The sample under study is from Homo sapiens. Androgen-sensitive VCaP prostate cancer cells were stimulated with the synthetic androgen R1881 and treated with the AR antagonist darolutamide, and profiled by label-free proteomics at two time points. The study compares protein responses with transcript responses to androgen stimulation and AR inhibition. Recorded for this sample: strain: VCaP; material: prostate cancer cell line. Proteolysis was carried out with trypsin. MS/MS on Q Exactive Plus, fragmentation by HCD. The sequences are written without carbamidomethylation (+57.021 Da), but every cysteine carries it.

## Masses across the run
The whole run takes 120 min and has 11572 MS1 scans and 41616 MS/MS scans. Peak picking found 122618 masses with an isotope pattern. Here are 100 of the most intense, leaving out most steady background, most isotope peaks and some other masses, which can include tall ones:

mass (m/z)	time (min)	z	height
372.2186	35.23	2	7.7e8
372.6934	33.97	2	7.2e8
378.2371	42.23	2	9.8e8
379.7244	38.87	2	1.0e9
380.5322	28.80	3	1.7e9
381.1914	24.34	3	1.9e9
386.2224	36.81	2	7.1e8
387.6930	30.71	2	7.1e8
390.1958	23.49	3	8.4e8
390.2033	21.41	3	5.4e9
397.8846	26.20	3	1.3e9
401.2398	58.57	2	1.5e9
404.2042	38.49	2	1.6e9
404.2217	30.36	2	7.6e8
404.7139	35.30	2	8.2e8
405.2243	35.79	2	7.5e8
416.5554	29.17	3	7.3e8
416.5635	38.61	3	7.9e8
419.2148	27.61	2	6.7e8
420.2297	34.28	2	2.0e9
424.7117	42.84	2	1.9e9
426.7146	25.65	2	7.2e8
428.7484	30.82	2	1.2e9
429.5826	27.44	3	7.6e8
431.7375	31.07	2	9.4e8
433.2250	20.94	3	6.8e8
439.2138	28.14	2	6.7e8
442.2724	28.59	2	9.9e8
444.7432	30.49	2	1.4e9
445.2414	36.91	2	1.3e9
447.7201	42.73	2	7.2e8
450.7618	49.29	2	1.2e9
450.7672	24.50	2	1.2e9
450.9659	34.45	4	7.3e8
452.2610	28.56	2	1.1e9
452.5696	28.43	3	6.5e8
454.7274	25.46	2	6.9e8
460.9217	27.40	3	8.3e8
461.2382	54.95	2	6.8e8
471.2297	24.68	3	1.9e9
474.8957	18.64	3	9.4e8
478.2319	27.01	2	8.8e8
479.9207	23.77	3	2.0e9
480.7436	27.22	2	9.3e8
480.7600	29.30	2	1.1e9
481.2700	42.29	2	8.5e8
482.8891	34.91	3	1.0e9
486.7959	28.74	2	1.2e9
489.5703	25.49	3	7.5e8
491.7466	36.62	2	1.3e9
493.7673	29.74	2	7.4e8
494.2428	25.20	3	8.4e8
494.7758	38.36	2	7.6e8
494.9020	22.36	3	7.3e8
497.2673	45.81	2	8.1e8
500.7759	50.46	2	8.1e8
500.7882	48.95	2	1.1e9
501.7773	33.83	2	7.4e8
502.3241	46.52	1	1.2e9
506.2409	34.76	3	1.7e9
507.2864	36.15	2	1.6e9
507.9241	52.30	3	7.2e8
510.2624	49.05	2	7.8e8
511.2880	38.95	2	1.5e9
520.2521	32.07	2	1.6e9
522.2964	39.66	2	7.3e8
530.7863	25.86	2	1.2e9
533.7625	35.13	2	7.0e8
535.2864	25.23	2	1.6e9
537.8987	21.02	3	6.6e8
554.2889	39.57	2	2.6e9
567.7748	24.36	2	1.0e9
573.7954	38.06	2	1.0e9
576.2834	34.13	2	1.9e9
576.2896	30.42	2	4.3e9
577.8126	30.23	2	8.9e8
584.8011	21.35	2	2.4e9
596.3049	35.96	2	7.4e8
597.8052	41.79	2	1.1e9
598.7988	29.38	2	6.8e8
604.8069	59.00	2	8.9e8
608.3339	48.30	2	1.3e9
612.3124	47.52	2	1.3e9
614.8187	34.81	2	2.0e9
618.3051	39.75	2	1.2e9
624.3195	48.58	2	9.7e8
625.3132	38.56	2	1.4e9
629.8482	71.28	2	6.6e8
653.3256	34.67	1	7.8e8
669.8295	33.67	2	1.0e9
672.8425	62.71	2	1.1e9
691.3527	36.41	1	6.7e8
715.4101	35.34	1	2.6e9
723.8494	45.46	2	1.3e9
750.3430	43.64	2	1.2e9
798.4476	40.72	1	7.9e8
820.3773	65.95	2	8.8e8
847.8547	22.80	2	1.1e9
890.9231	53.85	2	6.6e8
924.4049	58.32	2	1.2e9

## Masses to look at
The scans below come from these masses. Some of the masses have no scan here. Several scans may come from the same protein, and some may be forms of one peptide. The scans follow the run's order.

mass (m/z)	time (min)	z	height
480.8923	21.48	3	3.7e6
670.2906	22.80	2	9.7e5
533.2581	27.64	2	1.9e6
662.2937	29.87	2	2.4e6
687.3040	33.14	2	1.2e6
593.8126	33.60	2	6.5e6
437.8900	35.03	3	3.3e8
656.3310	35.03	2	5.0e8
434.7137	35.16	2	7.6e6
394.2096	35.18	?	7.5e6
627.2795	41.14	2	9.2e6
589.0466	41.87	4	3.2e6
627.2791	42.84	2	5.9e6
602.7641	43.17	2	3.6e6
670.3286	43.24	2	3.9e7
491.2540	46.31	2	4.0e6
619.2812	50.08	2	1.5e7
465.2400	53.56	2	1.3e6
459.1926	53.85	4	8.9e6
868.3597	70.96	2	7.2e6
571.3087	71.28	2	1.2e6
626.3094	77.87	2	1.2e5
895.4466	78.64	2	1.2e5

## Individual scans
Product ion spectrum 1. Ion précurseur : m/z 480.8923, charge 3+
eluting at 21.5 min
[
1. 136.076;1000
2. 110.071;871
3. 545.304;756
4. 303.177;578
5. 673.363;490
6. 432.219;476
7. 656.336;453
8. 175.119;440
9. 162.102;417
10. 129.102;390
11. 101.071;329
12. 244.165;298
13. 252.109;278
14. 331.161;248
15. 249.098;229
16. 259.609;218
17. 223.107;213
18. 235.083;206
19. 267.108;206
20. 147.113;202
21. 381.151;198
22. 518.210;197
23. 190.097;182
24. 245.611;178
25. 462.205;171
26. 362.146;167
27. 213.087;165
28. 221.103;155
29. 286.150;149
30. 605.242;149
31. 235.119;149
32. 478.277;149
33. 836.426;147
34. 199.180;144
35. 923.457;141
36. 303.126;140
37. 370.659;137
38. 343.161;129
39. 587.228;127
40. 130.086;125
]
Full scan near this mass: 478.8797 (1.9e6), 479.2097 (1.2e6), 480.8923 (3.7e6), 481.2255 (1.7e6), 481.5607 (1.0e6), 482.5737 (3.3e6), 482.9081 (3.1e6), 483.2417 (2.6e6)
Fragment matches: 175.12 y1 +R | 303.18 y2 +Q | 432.22 y3 +E | 545.30 y4 +L | 673.36 y5 +Q | 836.43 y6 +Y | 923.46 y7 +S | 252.11 b2 +NH | 381.15 b3 +E | 518.21 b4 +H | 259.61 b4²⁺ | 605.24 b5 +S | 303.13 b5²⁺ | 286.15 y2-NH3 | 656.34 y5-NH3 | 235.08 b2-NH3 | 587.23 b5-H2O | 249.10 int(HE-H2O) | 267.11 int(HE) | 101.07 immonium Q | 110.07 immonium H | 136.08 immonium Y
Putative peptide: NHEHSYQLEQR (confidence 99%)
From: Ankyrin repeat and IBR domain-containing protein 1 (ANKIB1, Q9P2G1)

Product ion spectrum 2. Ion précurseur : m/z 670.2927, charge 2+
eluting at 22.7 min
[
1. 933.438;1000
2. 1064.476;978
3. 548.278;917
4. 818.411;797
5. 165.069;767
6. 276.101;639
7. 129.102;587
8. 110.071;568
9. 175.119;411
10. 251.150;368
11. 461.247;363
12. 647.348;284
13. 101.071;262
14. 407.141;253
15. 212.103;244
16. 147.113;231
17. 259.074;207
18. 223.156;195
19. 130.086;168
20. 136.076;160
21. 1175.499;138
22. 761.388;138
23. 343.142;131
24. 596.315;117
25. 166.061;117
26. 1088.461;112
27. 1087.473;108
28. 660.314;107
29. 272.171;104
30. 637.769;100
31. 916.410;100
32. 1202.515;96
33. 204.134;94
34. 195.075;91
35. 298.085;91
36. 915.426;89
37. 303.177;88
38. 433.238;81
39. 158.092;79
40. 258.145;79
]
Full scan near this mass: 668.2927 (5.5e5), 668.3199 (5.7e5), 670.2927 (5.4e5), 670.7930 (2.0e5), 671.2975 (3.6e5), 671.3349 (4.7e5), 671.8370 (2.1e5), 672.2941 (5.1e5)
Fragment matches: 175.12 y1 +R | 303.18 y2 +Q | 461.25 y4 +GT | 548.28 y5 +S | 647.35 y6 +V | 761.39 y7 +N | 818.41 y8 +G | 933.44 y9 +D | 1064.48 y10 +M | 276.10 b2 +M[Oxidation]Q | 407.14 b3 +M | 158.09 y1-NH3 | 915.43 y9-H2O | 916.41 y9-NH3 | 1175.50 y11-NH3 | 212.10 b2-CH4SO | 259.07 b2-NH3 | 343.14 b3-CH4SO | 101.07 immonium Q
Putative peptide: M[Oxidation]QMDGNVSGTQR (confidence 99%)
From: Liprin-alpha-1 (PPFIA1, Q13136)

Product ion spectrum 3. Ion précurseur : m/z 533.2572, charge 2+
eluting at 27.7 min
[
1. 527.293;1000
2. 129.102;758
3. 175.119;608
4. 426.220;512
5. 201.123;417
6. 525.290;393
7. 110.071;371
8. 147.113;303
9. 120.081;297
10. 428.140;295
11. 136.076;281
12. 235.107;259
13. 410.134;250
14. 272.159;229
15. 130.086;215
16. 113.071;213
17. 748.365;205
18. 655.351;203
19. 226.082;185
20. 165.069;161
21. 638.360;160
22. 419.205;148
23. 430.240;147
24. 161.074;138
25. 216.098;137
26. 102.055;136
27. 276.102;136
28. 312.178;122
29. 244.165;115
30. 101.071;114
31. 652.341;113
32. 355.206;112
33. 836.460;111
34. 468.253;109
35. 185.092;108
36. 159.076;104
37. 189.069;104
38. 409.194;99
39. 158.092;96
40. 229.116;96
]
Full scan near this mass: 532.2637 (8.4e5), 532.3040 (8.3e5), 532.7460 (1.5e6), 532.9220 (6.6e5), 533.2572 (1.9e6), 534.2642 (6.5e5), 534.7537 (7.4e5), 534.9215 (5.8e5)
Fragment matches: 175.12 y1 +R | 312.18 y2 +H | 426.22 y3 +N | 525.29 y4 +V | 226.08 b2 +[Gln->pyro-Glu]-QN | 428.14 b4 +SD | 158.09 y1-NH3 | 409.19 y3-NH3 | 410.13 b4-H2O | 101.07 immonium Q | 110.07 immonium H
Putative peptide: [Gln->pyro-Glu]-QNSDLVNHR (confidence 99%)
From: Zinc finger protein 836 (ZNF836, Q6ZNA1) (or a close relative)

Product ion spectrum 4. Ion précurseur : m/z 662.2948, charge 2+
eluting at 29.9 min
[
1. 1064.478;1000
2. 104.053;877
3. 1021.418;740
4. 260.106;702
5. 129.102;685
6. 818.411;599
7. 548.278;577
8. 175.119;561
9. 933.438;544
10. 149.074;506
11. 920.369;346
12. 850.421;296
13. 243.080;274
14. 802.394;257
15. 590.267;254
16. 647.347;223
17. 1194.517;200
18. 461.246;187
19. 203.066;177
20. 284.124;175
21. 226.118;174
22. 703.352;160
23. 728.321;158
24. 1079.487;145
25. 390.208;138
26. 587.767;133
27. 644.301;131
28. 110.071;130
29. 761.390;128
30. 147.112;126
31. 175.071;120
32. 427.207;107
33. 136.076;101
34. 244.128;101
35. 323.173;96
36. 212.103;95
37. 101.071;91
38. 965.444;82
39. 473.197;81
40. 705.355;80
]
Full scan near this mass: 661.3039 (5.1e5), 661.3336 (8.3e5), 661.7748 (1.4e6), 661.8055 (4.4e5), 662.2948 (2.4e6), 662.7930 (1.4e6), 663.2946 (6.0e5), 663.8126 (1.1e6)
Relative to scan 2, this peptide measures about 16.00 Da lighter. Shared peaks include that scan's y1, y4, y5, y6, y7, y8, y9 and y10. Shifted by that mass: that scan's b2 to 260.11.
Fragment matches: 175.12 y1 +R | 461.25 y4 +GTQ | 548.28 y5 +S | 647.35 y6 +V | 761.39 y7 +N | 818.41 y8 +G | 933.44 y9 +D | 1064.48 y10 +M | 260.11 b2 +MQ | 587.77 y11-H2O²⁺ | 243.08 b2-NH3 | 226.12 int(VSG-H2O) | 244.13 int(VSG) | 101.07 immonium Q | 104.05 immonium M
Putative peptide: MQMDGNVSGTQR (confidence 99%)
From: Liprin-alpha-1 (PPFIA1, Q13136)

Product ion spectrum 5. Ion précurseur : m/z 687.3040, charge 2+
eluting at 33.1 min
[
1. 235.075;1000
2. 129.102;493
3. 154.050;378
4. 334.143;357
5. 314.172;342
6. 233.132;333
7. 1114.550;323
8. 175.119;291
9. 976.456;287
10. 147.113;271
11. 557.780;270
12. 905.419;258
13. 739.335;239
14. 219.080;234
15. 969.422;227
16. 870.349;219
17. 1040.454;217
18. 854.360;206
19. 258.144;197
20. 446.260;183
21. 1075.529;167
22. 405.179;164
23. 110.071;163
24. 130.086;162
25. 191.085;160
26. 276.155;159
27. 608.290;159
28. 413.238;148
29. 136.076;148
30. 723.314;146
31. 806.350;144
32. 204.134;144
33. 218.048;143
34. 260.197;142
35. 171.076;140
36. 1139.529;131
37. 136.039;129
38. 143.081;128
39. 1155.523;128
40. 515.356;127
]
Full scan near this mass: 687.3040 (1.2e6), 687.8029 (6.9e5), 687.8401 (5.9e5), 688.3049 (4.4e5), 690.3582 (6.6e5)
Fragment matches: 147.11 y1 +K | 204.13 y2 +G | 608.29 y6 | 723.31 y7 +D | 870.35 y8 +M[Oxidation] | 969.42 y9 +V | 1040.45 y10 +A | 1139.53 y11 +V | 235.08 b2 +SM[Oxidation] | 334.14 b3 +V | 405.18 b4 +A | 129.10 y1-H2O | 130.09 y1-NH3 | 806.35 y8-CH4SO | 905.42 y9-CH4SO | 976.46 y10-CH4SO | 1075.53 y11-CH4SO | 171.08 b2-CH4SO
Putative peptide: SM[Oxidation]VAVM[Oxidation]DSDTTGK (confidence 90%)
From: Calpain small subunit 1 (CAPNS1, P04632)

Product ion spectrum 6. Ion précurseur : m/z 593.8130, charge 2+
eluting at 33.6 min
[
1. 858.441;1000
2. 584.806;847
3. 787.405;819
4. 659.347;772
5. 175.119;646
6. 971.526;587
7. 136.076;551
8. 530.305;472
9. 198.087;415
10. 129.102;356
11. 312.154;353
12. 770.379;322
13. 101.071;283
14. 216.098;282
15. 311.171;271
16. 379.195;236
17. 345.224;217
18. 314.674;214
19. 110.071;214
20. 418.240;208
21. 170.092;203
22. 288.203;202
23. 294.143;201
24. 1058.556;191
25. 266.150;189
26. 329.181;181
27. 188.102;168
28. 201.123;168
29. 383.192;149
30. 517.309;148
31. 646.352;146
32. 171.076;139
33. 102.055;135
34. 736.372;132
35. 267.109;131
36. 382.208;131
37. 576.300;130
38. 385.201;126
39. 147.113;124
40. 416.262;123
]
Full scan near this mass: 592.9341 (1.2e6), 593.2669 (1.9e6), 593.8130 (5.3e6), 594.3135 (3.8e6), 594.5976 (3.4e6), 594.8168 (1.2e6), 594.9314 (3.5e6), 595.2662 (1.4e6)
Fragment matches: 175.12 y1 +R | 288.20 y2 +L | 345.22 y3 +G | 416.26 y4 +A | 530.31 y5 +N | 659.35 y6 +E | 787.41 y7 +Q | 858.44 y8 +A | 971.53 y9 +L | 1058.56 y10 +S | 216.10 b2 +QS | 329.18 b3 +L | 770.38 y7-NH3 | 385.20 y7-H2O²⁺ | 198.09 b2-H2O | 311.17 b3-H2O | 312.15 b3-NH3 | 382.21 b4-H2O | 383.19 b4-NH3 | 101.07 a1 | 188.10 a2 | 584.81 precursor-H2O²⁺ | 201.12 int(SL) | 102.06 immonium E
Putative peptide: QSLAQENAGLR (confidence 99%)
From: Protein Hook homolog 2 (HOOK2, Q96ED9)

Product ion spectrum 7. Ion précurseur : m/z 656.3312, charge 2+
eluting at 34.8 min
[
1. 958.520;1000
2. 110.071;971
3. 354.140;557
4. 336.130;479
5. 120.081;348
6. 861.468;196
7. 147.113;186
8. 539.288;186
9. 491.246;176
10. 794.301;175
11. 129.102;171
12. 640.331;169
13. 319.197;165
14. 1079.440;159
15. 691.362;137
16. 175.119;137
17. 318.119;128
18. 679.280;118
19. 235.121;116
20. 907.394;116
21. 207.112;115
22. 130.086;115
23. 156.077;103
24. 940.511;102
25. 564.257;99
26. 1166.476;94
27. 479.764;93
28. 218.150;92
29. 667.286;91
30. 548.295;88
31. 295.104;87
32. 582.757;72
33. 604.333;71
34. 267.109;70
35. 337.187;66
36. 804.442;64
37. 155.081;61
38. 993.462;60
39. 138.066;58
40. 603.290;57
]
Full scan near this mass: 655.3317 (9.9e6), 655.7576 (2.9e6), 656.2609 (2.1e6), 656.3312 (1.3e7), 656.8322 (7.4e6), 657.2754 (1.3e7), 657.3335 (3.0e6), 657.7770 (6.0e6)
Fragment matches: 147.11 y1 +K | 218.15 y2 +A | 319.20 y3 +T | 491.25 y5 +GD | 604.33 y6 +I | 691.36 y7 +S | 804.44 y8 +L | 861.47 y9 +G | 958.52 y10 +P | 479.76 y10²⁺ | 548.30 y11²⁺ +H | 354.14 b3 +SEH | 993.46 b10 | 129.10 y1-H2O | 130.09 y1-NH3 | 940.51 y10-H2O | 539.29 y11-H2O²⁺ | 336.13 b3-H2O | 603.29 b6-H2O | 155.08 int(PG) | 267.11 int(EH) | 110.07 immonium H
Putative peptide: SEHPGLSIGDTAK (confidence 99%)
From: High mobility group protein B2 (HMGB2, P26583)
Likely co-fragmented peptide: FSGDLDDQTCR [z=2] - 175.12 y1 | 564.26 y4 | 679.28 y5 | 907.39 y7 | 1079.44 y9 | 1166.48 y10

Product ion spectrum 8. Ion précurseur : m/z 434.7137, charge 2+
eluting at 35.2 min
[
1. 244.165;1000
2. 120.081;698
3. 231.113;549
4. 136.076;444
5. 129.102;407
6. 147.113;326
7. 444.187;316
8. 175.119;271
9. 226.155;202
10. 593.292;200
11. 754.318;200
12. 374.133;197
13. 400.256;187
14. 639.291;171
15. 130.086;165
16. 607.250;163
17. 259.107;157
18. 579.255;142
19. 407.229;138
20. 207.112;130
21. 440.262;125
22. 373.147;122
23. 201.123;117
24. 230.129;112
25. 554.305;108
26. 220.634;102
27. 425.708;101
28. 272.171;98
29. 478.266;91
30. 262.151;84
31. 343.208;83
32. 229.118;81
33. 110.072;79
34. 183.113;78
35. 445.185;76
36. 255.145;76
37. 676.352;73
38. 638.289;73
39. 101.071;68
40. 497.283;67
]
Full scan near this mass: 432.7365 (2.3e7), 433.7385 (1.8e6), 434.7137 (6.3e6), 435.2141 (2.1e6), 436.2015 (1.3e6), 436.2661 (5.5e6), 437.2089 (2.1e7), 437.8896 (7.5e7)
Fragment matches: 147.11 y1 +K | 244.17 y2 +P | 407.23 y3 +Y | 478.27 y4 +A | 593.29 y5 +D | 129.10 y1-H2O | 130.09 y1-NH3 | 226.16 y2-H2O | 259.11 b2-NH3 | 373.15 b3-H2O | 374.13 b3-NH3 | 444.19 b4-H2O | 607.25 b5-H2O | 101.07 a1 | 425.71 precursor-H2O²⁺ | 120.08 immonium F | 136.08 immonium Y
Putative peptide: QFDAYPK (confidence 99%)
From: Endoplasmic reticulum-Golgi intermediate compartment protein 3 (ERGIC3, Q9Y282)

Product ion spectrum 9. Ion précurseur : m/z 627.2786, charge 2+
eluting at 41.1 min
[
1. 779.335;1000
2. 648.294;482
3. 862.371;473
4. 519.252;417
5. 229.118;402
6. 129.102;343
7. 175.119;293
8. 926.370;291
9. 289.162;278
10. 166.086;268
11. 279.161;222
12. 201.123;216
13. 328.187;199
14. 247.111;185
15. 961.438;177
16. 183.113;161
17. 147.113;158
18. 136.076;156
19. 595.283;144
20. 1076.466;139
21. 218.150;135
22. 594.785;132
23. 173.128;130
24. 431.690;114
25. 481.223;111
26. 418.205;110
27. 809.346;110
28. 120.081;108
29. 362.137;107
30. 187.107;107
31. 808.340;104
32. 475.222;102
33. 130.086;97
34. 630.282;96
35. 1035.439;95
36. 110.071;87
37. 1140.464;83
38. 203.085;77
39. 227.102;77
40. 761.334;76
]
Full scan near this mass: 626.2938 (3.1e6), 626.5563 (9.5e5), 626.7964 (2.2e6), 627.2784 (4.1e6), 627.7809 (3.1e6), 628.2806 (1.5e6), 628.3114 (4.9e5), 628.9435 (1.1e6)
Fragment matches: 175.12 y1 +R | 289.16 y2 +N | 418.21 y3 +E | 519.25 y4 +T | 648.29 y5 +E | 779.34 y6 +M | 926.37 y7 +M[Oxidation] | 1140.46 y9 +DV | 229.12 b2 +LD | 328.19 b3 +V | 475.22 b4 +M[Oxidation] | 630.28 y5-H2O | 862.37 y7-CH4SO | 961.44 y8-CH4SO | 1076.47 y9-CH4SO | 201.12 a2 | 595.28 precursor-CH4SO²⁺ | 247.11 int(VM[Oxidation]) | 362.14 int(DVM[Oxidation])
Putative peptide: LDVM[Oxidation]METENR (confidence 99%)
From: Lysosomal alpha-glucosidase (GAA, P10253)

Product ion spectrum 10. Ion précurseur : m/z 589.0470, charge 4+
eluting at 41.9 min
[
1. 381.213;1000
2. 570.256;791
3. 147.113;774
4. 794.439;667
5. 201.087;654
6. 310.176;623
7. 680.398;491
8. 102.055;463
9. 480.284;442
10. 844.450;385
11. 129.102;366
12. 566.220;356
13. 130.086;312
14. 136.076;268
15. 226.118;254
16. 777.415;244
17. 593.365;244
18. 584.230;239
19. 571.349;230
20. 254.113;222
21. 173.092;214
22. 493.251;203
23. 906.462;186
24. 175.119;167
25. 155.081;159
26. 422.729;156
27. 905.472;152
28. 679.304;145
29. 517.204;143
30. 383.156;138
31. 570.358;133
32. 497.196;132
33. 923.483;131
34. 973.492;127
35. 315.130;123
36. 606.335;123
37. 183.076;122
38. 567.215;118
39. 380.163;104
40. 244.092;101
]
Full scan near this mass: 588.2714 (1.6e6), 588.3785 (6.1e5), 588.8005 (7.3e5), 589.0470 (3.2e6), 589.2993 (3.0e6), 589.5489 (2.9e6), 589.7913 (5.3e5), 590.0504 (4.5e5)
Fragment matches: 175.12 y1 +R | 844.45 y7 | 422.73 y7²⁺ | 973.49 y8 +E | 380.16 b3 +HNQ | 493.25 b4 +I | 606.34 b5 +I | 102.06 immonium E
Putative peptide: HNQIITEETGSAVEPSDEIKR (confidence 90%)
From: DENN domain-containing protein 4C (DENND4C, Q5VZ89)

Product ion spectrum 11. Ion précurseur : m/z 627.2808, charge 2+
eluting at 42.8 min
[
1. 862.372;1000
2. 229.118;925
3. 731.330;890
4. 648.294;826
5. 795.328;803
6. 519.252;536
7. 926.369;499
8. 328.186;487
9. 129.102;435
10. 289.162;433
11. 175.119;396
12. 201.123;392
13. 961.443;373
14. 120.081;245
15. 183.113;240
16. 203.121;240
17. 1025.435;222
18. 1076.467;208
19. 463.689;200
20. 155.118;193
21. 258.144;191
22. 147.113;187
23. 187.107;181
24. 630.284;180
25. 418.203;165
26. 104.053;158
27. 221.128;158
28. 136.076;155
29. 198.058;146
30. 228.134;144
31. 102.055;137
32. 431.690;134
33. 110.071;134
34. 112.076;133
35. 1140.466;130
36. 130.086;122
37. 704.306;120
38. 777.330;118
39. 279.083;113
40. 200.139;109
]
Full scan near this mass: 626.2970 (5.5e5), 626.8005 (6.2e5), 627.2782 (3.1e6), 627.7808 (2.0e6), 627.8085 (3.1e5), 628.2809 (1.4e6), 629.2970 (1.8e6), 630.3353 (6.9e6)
The same precursor as scan 9, but 2 min later. A modification may sit on another residue here, which would move the fragments between the two sites. The peaks in common include scan 9's b3, y1, y2, y3, y4, y5, y7 and y9.
Fragment matches: 175.12 y1 +R | 289.16 y2 +N | 418.20 y3 +E | 519.25 y4 +T | 648.29 y5 +E | 795.33 y6 +M[Oxidation] | 926.37 y7 +M | 463.69 y7²⁺ | 1025.44 y8 +V | 1140.47 y9 +D | 229.12 b2 +LD | 328.19 b3 +V | 630.28 y5-H2O | 731.33 y6-CH4SO | 862.37 y7-CH4SO | 431.69 y7-CH4SO²⁺ | 961.44 y8-CH4SO | 1076.47 y9-CH4SO | 201.12 a2 | 279.08 int(MM[Oxidation]) | 102.06 immonium E | 104.05 immonium M
Putative peptide: LDVMM[Oxidation]ETENR (confidence 99%)
From: Lysosomal alpha-glucosidase (GAA, P10253)

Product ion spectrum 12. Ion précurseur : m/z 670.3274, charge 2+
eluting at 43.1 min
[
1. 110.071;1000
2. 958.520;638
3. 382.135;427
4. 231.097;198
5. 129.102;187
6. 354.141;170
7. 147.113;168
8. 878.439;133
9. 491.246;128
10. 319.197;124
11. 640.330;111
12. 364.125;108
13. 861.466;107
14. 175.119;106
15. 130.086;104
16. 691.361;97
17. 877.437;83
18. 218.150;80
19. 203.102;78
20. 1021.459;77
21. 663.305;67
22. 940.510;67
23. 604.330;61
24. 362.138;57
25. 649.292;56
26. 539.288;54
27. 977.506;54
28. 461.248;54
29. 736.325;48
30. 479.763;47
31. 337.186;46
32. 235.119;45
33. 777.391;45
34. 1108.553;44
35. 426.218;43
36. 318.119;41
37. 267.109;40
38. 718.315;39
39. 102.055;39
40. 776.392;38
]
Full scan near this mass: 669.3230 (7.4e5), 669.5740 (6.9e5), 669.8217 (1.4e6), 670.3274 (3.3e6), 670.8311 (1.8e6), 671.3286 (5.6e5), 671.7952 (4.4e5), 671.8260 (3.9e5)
Relative to scan 7, this peptide measures about 27.99 Da heavier. The peaks in common include that scan's y2, y3, y5, y6, y7, y9, y10 and y10²⁺. Moved by the same mass: scan 7's b3 to 382.14, b10 to 1021.46.
Fragment matches: 147.11 y1 +K | 218.15 y2 +A | 319.20 y3 +T | 491.25 y5 +GD | 604.33 y6 +I | 691.36 y7 +S | 861.47 y9 +GL | 958.52 y10 +P | 479.76 y10²⁺ | 382.14 b3 +[Formyl]-SEH | 649.29 b6 +PGL | 736.33 b7 +S | 1021.46 b10 +IGD | 129.10 y1-H2O | 130.09 y1-NH3 | 940.51 y10-H2O | 539.29 y11-H2O²⁺ | 364.13 b3-H2O | 718.32 b7-H2O | 354.14 a3 | 235.12 int(HP) | 267.11 int(EH) | 102.06 immonium E | 110.07 immonium H
Putative peptide: [Formyl]-SEHPGLSIGDTAK (confidence 80%); alternatively S[Formyl]EHPGLSIGDTAK (confidence 5%)
The site of the modification is ambiguous.
From: High mobility group protein B2 (HMGB2, P26583)

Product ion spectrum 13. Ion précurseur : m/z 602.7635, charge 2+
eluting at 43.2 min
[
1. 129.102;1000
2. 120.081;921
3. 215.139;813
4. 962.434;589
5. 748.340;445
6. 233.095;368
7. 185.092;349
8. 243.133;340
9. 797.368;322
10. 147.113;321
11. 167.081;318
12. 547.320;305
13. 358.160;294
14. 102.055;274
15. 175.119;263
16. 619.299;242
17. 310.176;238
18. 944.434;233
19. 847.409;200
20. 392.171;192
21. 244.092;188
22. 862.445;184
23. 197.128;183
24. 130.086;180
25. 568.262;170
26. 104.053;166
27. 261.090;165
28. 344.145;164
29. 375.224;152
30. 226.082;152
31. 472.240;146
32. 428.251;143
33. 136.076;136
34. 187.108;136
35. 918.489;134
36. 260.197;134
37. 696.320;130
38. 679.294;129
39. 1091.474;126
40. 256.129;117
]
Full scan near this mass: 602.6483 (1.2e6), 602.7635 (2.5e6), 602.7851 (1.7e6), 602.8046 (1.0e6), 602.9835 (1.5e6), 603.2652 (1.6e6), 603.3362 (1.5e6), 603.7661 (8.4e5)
Fragment matches: 147.11 y1 +K | 310.18 y2 +Y | 568.26 y4 +EE | 696.32 y5 +Q | 797.37 y6 +T | 944.43 y7 +F | 261.09 b2 +EM | 129.10 y1-H2O | 130.09 y1-NH3 | 679.29 y5-NH3 | 102.06 a1 | 233.10 a2 | 104.05 immonium M | 120.08 immonium F | 136.08 immonium Y
Putative peptide: EMFTQEEYK (confidence 99%)
From: UPF0489 protein C5orf22 (C5orf22, Q49AR2)

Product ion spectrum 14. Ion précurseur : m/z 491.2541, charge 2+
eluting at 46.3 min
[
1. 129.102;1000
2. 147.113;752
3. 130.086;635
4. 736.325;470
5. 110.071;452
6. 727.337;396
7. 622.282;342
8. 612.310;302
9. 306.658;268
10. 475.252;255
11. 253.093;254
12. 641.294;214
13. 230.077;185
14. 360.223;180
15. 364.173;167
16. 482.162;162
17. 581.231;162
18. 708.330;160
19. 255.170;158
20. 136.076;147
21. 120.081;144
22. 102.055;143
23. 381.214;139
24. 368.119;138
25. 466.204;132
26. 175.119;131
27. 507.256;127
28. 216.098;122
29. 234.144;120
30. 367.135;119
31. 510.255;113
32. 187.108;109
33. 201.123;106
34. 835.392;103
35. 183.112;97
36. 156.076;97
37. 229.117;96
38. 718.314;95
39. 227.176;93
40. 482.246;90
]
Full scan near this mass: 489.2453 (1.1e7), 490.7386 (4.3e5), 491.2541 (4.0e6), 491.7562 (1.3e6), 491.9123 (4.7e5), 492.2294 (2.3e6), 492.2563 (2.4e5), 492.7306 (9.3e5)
Fragment matches: 147.11 y1 +K | 360.22 y3 +NV | 475.25 y4 +D | 612.31 y5 +H | 306.66 y5²⁺ | 727.34 y6 +D | 364.17 y6²⁺ | 255.17 b2 +[Formyl]-LL | 507.26 b4 +DH | 622.28 b5 +D | 736.33 b6 +N | 835.39 b7 +V | 129.10 y1-H2O | 130.09 y1-NH3 | 718.31 b6-H2O | 227.18 a2 | 708.33 a6 | 482.25 precursor-H2O²⁺ | 201.12 int(LD-CO) | 229.12 int(LD) | 230.08 int(DN) | 253.09 int(DH) | 367.14 int(HDN) | 368.12 int(DHD) | 466.20 int(HDNV) | 482.16 int(DHDN) | 110.07 immonium H
Putative peptide: [Formyl]-LLDHDNVK (confidence 85%)
From: Ganglioside-induced differentiation-associated protein 1 (GDAP1, Q8TB36)

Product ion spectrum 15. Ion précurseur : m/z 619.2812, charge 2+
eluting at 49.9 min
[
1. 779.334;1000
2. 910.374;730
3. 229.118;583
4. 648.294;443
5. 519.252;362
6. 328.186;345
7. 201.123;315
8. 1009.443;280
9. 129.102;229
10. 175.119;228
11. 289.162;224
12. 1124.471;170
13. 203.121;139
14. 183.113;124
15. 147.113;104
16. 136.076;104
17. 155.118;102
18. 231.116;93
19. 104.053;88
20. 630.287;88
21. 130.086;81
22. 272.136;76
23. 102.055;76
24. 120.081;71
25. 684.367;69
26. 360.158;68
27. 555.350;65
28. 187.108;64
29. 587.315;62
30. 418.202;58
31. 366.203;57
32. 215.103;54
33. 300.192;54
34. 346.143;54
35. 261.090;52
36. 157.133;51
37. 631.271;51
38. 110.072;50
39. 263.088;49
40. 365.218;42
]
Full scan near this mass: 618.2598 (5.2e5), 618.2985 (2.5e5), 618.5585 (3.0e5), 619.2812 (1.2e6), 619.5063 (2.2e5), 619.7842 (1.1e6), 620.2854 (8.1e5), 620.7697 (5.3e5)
Against scan 9, the neutral mass is about 15.99 Da lighter. Recurring here: that scan's b2, b3, y1, y2, y3, y4, y5 and y6. Shifted by that mass: that scan's y7 to 910.37, y9 to 1124.47.
Fragment matches: 175.12 y1 +R | 289.16 y2 +N | 418.20 y3 +E | 519.25 y4 +T | 648.29 y5 +E | 779.33 y6 +M | 910.37 y7 +M | 1009.44 y8 +V | 1124.47 y9 +D | 229.12 b2 +LD | 328.19 b3 +V | 272.14 y2-NH3 | 630.29 y5-H2O | 631.27 y5-NH3 | 201.12 a2 | 300.19 a3 | 187.11 int(DV-CO) | 203.12 int(VM-CO) | 215.10 int(DV) | 231.12 int(VM) | 261.09 int(ME) | 263.09 int(MM) | 346.14 int(DVM) | 102.06 immonium E | 104.05 immonium M
Putative peptide: LDVMMETENR (confidence 99%)
From: Lysosomal alpha-glucosidase (GAA, P10253)

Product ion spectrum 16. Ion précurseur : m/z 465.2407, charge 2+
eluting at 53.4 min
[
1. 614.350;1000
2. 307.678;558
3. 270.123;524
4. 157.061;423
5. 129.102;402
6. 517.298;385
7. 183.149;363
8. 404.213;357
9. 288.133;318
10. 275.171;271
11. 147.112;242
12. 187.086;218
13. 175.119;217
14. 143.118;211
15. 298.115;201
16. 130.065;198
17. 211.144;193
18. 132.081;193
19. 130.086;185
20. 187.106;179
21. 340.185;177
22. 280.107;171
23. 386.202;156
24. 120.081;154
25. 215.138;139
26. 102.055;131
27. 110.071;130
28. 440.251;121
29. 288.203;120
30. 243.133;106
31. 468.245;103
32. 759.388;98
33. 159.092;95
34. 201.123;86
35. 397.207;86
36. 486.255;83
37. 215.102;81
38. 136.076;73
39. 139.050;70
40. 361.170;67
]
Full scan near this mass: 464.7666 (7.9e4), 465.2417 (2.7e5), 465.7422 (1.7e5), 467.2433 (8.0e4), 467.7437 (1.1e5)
Fragment matches: 147.11 y1 +K | 275.17 y3 +GA | 404.21 y4 +E | 517.30 y5 +L | 614.35 y6 +P | 307.68 y6²⁺ | 129.10 y1-H2O | 130.09 y1-NH3 | 201.12 y2-NH3 | 386.20 y4-H2O | 298.12 b2-H2O | 102.06 a1 | 288.13 a2 | 183.15 int(PL-CO) | 211.14 int(PL) | 215.14 int(LE-CO) | 243.13 int(LE) | 340.19 int(PLE) | 397.21 int(PLEG) | 468.25 int(PLEGA) | 159.09 immonium W
Putative peptide: EWPLEGAK (confidence 99%)
From: Arf-GAP with Rho-GAP domain, ANK repeat and PH domain-containing protein 3 (ARAP3, Q8WWN8)

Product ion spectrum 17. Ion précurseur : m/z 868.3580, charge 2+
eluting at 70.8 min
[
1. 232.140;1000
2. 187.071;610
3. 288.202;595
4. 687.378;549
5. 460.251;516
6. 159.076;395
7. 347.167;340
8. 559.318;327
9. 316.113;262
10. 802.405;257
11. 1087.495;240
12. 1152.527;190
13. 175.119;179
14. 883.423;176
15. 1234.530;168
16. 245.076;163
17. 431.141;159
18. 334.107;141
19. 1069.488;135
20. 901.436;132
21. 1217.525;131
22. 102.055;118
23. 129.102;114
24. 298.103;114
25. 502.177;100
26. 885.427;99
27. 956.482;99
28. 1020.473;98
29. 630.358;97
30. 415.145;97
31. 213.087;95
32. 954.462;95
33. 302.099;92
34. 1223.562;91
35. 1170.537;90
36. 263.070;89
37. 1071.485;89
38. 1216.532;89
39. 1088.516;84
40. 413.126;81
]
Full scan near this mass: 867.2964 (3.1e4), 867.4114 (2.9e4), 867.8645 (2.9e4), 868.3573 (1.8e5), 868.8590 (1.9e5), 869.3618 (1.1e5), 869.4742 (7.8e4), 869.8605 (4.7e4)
Fragment matches: 175.12 y1 +R | 232.14 y2 +G | 347.17 y3 +D | 460.25 y4 +L | 1234.53 y12 | 187.07 b2 +DA | 316.11 b3 +Q[Deamidated] | 431.14 b4 +D | 502.18 b5 +A | 1216.53 y12-H2O | 298.10 b3-H2O | 413.13 b4-H2O | 159.08 a2 | 245.08 int(Q[Deamidated]D) | 102.06 immonium E | 1217.53 y12-H2O 13C
Putative peptide: DAQ[Deamidated]DAEAAMDGAELDGR (confidence 99%)
From: Serine/arginine-rich splicing factor 8 (SRSF8, Q9BRL6)

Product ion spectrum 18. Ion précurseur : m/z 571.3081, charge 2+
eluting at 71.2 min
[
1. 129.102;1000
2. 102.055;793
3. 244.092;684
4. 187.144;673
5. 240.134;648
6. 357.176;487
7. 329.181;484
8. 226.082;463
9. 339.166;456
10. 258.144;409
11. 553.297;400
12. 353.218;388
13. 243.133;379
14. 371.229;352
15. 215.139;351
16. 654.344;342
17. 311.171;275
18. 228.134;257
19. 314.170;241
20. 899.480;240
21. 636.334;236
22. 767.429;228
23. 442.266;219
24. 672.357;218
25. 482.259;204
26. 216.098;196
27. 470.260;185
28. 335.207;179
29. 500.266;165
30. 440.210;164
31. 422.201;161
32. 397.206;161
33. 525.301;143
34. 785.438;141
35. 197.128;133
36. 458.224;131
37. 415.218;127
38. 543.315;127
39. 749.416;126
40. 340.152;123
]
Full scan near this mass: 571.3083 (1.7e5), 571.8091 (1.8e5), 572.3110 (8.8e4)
Fragment matches: 543.32 y5 | 672.36 y6 +E | 470.26 b5 | 129.10 y1-H2O | 525.30 y5-H2O | 654.34 y6-H2O | 442.27 a5 | 102.06 immonium E
Putative peptide: LGTPTEPTTPK (confidence 35%)

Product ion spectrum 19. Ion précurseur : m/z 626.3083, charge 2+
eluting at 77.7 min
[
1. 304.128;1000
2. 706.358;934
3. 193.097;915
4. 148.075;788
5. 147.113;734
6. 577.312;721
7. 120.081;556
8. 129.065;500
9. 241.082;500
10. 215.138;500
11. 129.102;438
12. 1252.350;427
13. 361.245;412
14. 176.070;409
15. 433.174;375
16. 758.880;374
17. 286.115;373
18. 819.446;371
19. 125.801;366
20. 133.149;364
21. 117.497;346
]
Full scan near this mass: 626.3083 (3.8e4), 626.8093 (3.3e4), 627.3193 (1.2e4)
Fragment matches: 147.11 y1 +K | 361.25 y3 +TL | 577.31 y5 +SE | 706.36 y6 +E | 819.45 y7 +L | 176.07 b1 +[Formyl]-F | 304.13 b2 +Q | 433.17 b3 +E | 129.10 y1-H2O | 286.12 b2-H2O | 148.08 a1 | 215.14 int(TL) | 120.08 immonium F
Putative peptide: [Formyl]-FQELESETLK (confidence 90%)
From: Prostatic acid phosphatase (ACP3, P15309)

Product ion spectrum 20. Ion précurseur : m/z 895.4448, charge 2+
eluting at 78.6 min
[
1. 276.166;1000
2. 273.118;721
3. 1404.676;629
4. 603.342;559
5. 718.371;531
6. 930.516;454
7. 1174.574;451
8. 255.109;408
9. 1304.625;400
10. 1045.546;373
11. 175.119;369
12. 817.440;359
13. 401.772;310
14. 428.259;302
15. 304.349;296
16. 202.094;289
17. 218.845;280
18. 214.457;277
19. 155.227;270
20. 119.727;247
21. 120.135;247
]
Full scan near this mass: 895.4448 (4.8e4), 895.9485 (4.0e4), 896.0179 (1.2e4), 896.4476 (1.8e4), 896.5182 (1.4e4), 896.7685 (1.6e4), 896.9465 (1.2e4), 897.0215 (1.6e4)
Fragment matches: 175.12 y1 +R | 276.17 y2 +T | 603.34 y5 +IVD | 718.37 y6 +D | 817.44 y7 +V | 930.52 y8 +L | 1045.55 y9 +D | 1174.57 y10 +E | 1404.68 y12 +TE | 273.12 b3 +GTN | 255.11 b3-H2O
Putative peptide: GTNLTEEDLVDIVDTR (confidence 99%)
From: UPF0489 protein C5orf22 (C5orf22, Q49AR2)

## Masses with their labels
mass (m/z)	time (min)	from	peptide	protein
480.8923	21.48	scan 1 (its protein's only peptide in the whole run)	NHEHSYQLEQR	ANKIB1 (rests on one peptide)
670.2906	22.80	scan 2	M[Oxidation]QMDGNVSGTQR	PPFIA1
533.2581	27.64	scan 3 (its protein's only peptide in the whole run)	[Gln->pyro-Glu]-QNSDLVNHR	ZNF836 (or a close relative) (rests on one peptide)
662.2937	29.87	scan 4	MQMDGNVSGTQR	PPFIA1
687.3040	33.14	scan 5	SM[Oxidation]VAVM[Oxidation]DSDTTGK	CAPNS1
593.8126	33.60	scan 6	QSLAQENAGLR	HOOK2
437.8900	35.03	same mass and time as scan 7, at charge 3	SEHPGLSIGDTAK	HMGB2
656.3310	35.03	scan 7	SEHPGLSIGDTAK	HMGB2
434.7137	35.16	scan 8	QFDAYPK	ERGIC3
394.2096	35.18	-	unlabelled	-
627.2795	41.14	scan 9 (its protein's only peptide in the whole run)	LDVM[Oxidation]METENR	GAA (rests on one peptide)
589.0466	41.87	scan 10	HNQIITEETGSAVEPSDEIKR	DENND4C
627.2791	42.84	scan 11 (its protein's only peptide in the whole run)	LDVMM[Oxidation]ETENR	GAA (rests on one peptide)
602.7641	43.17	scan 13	EMFTQEEYK	C5orf22
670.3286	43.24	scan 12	[Formyl]-SEHPGLSIGDTAK (site uncertain)	HMGB2
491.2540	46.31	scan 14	[Formyl]-LLDHDNVK	GDAP1
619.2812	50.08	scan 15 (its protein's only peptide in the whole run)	LDVMMETENR	GAA (rests on one peptide)
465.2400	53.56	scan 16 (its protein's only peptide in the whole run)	EWPLEGAK	ARAP3 (rests on one peptide)
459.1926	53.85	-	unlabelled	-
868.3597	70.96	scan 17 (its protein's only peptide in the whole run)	DAQ[Deamidated]DAEAAMDGAELDGR	SRSF8 (rests on one peptide)
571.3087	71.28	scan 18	LGTPTEPTTPK (only a guess)	-
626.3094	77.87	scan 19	[Formyl]-FQELESETLK	ACP3
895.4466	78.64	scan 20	GTNLTEEDLVDIVDTR	C5orf22

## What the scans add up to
- Scans 13 and 20: 2 peptides of UPF0489 protein C5orf22 (C5orf22, Q49AR2). These scans cover residues 265-273 and 285-300 of its 442 residues.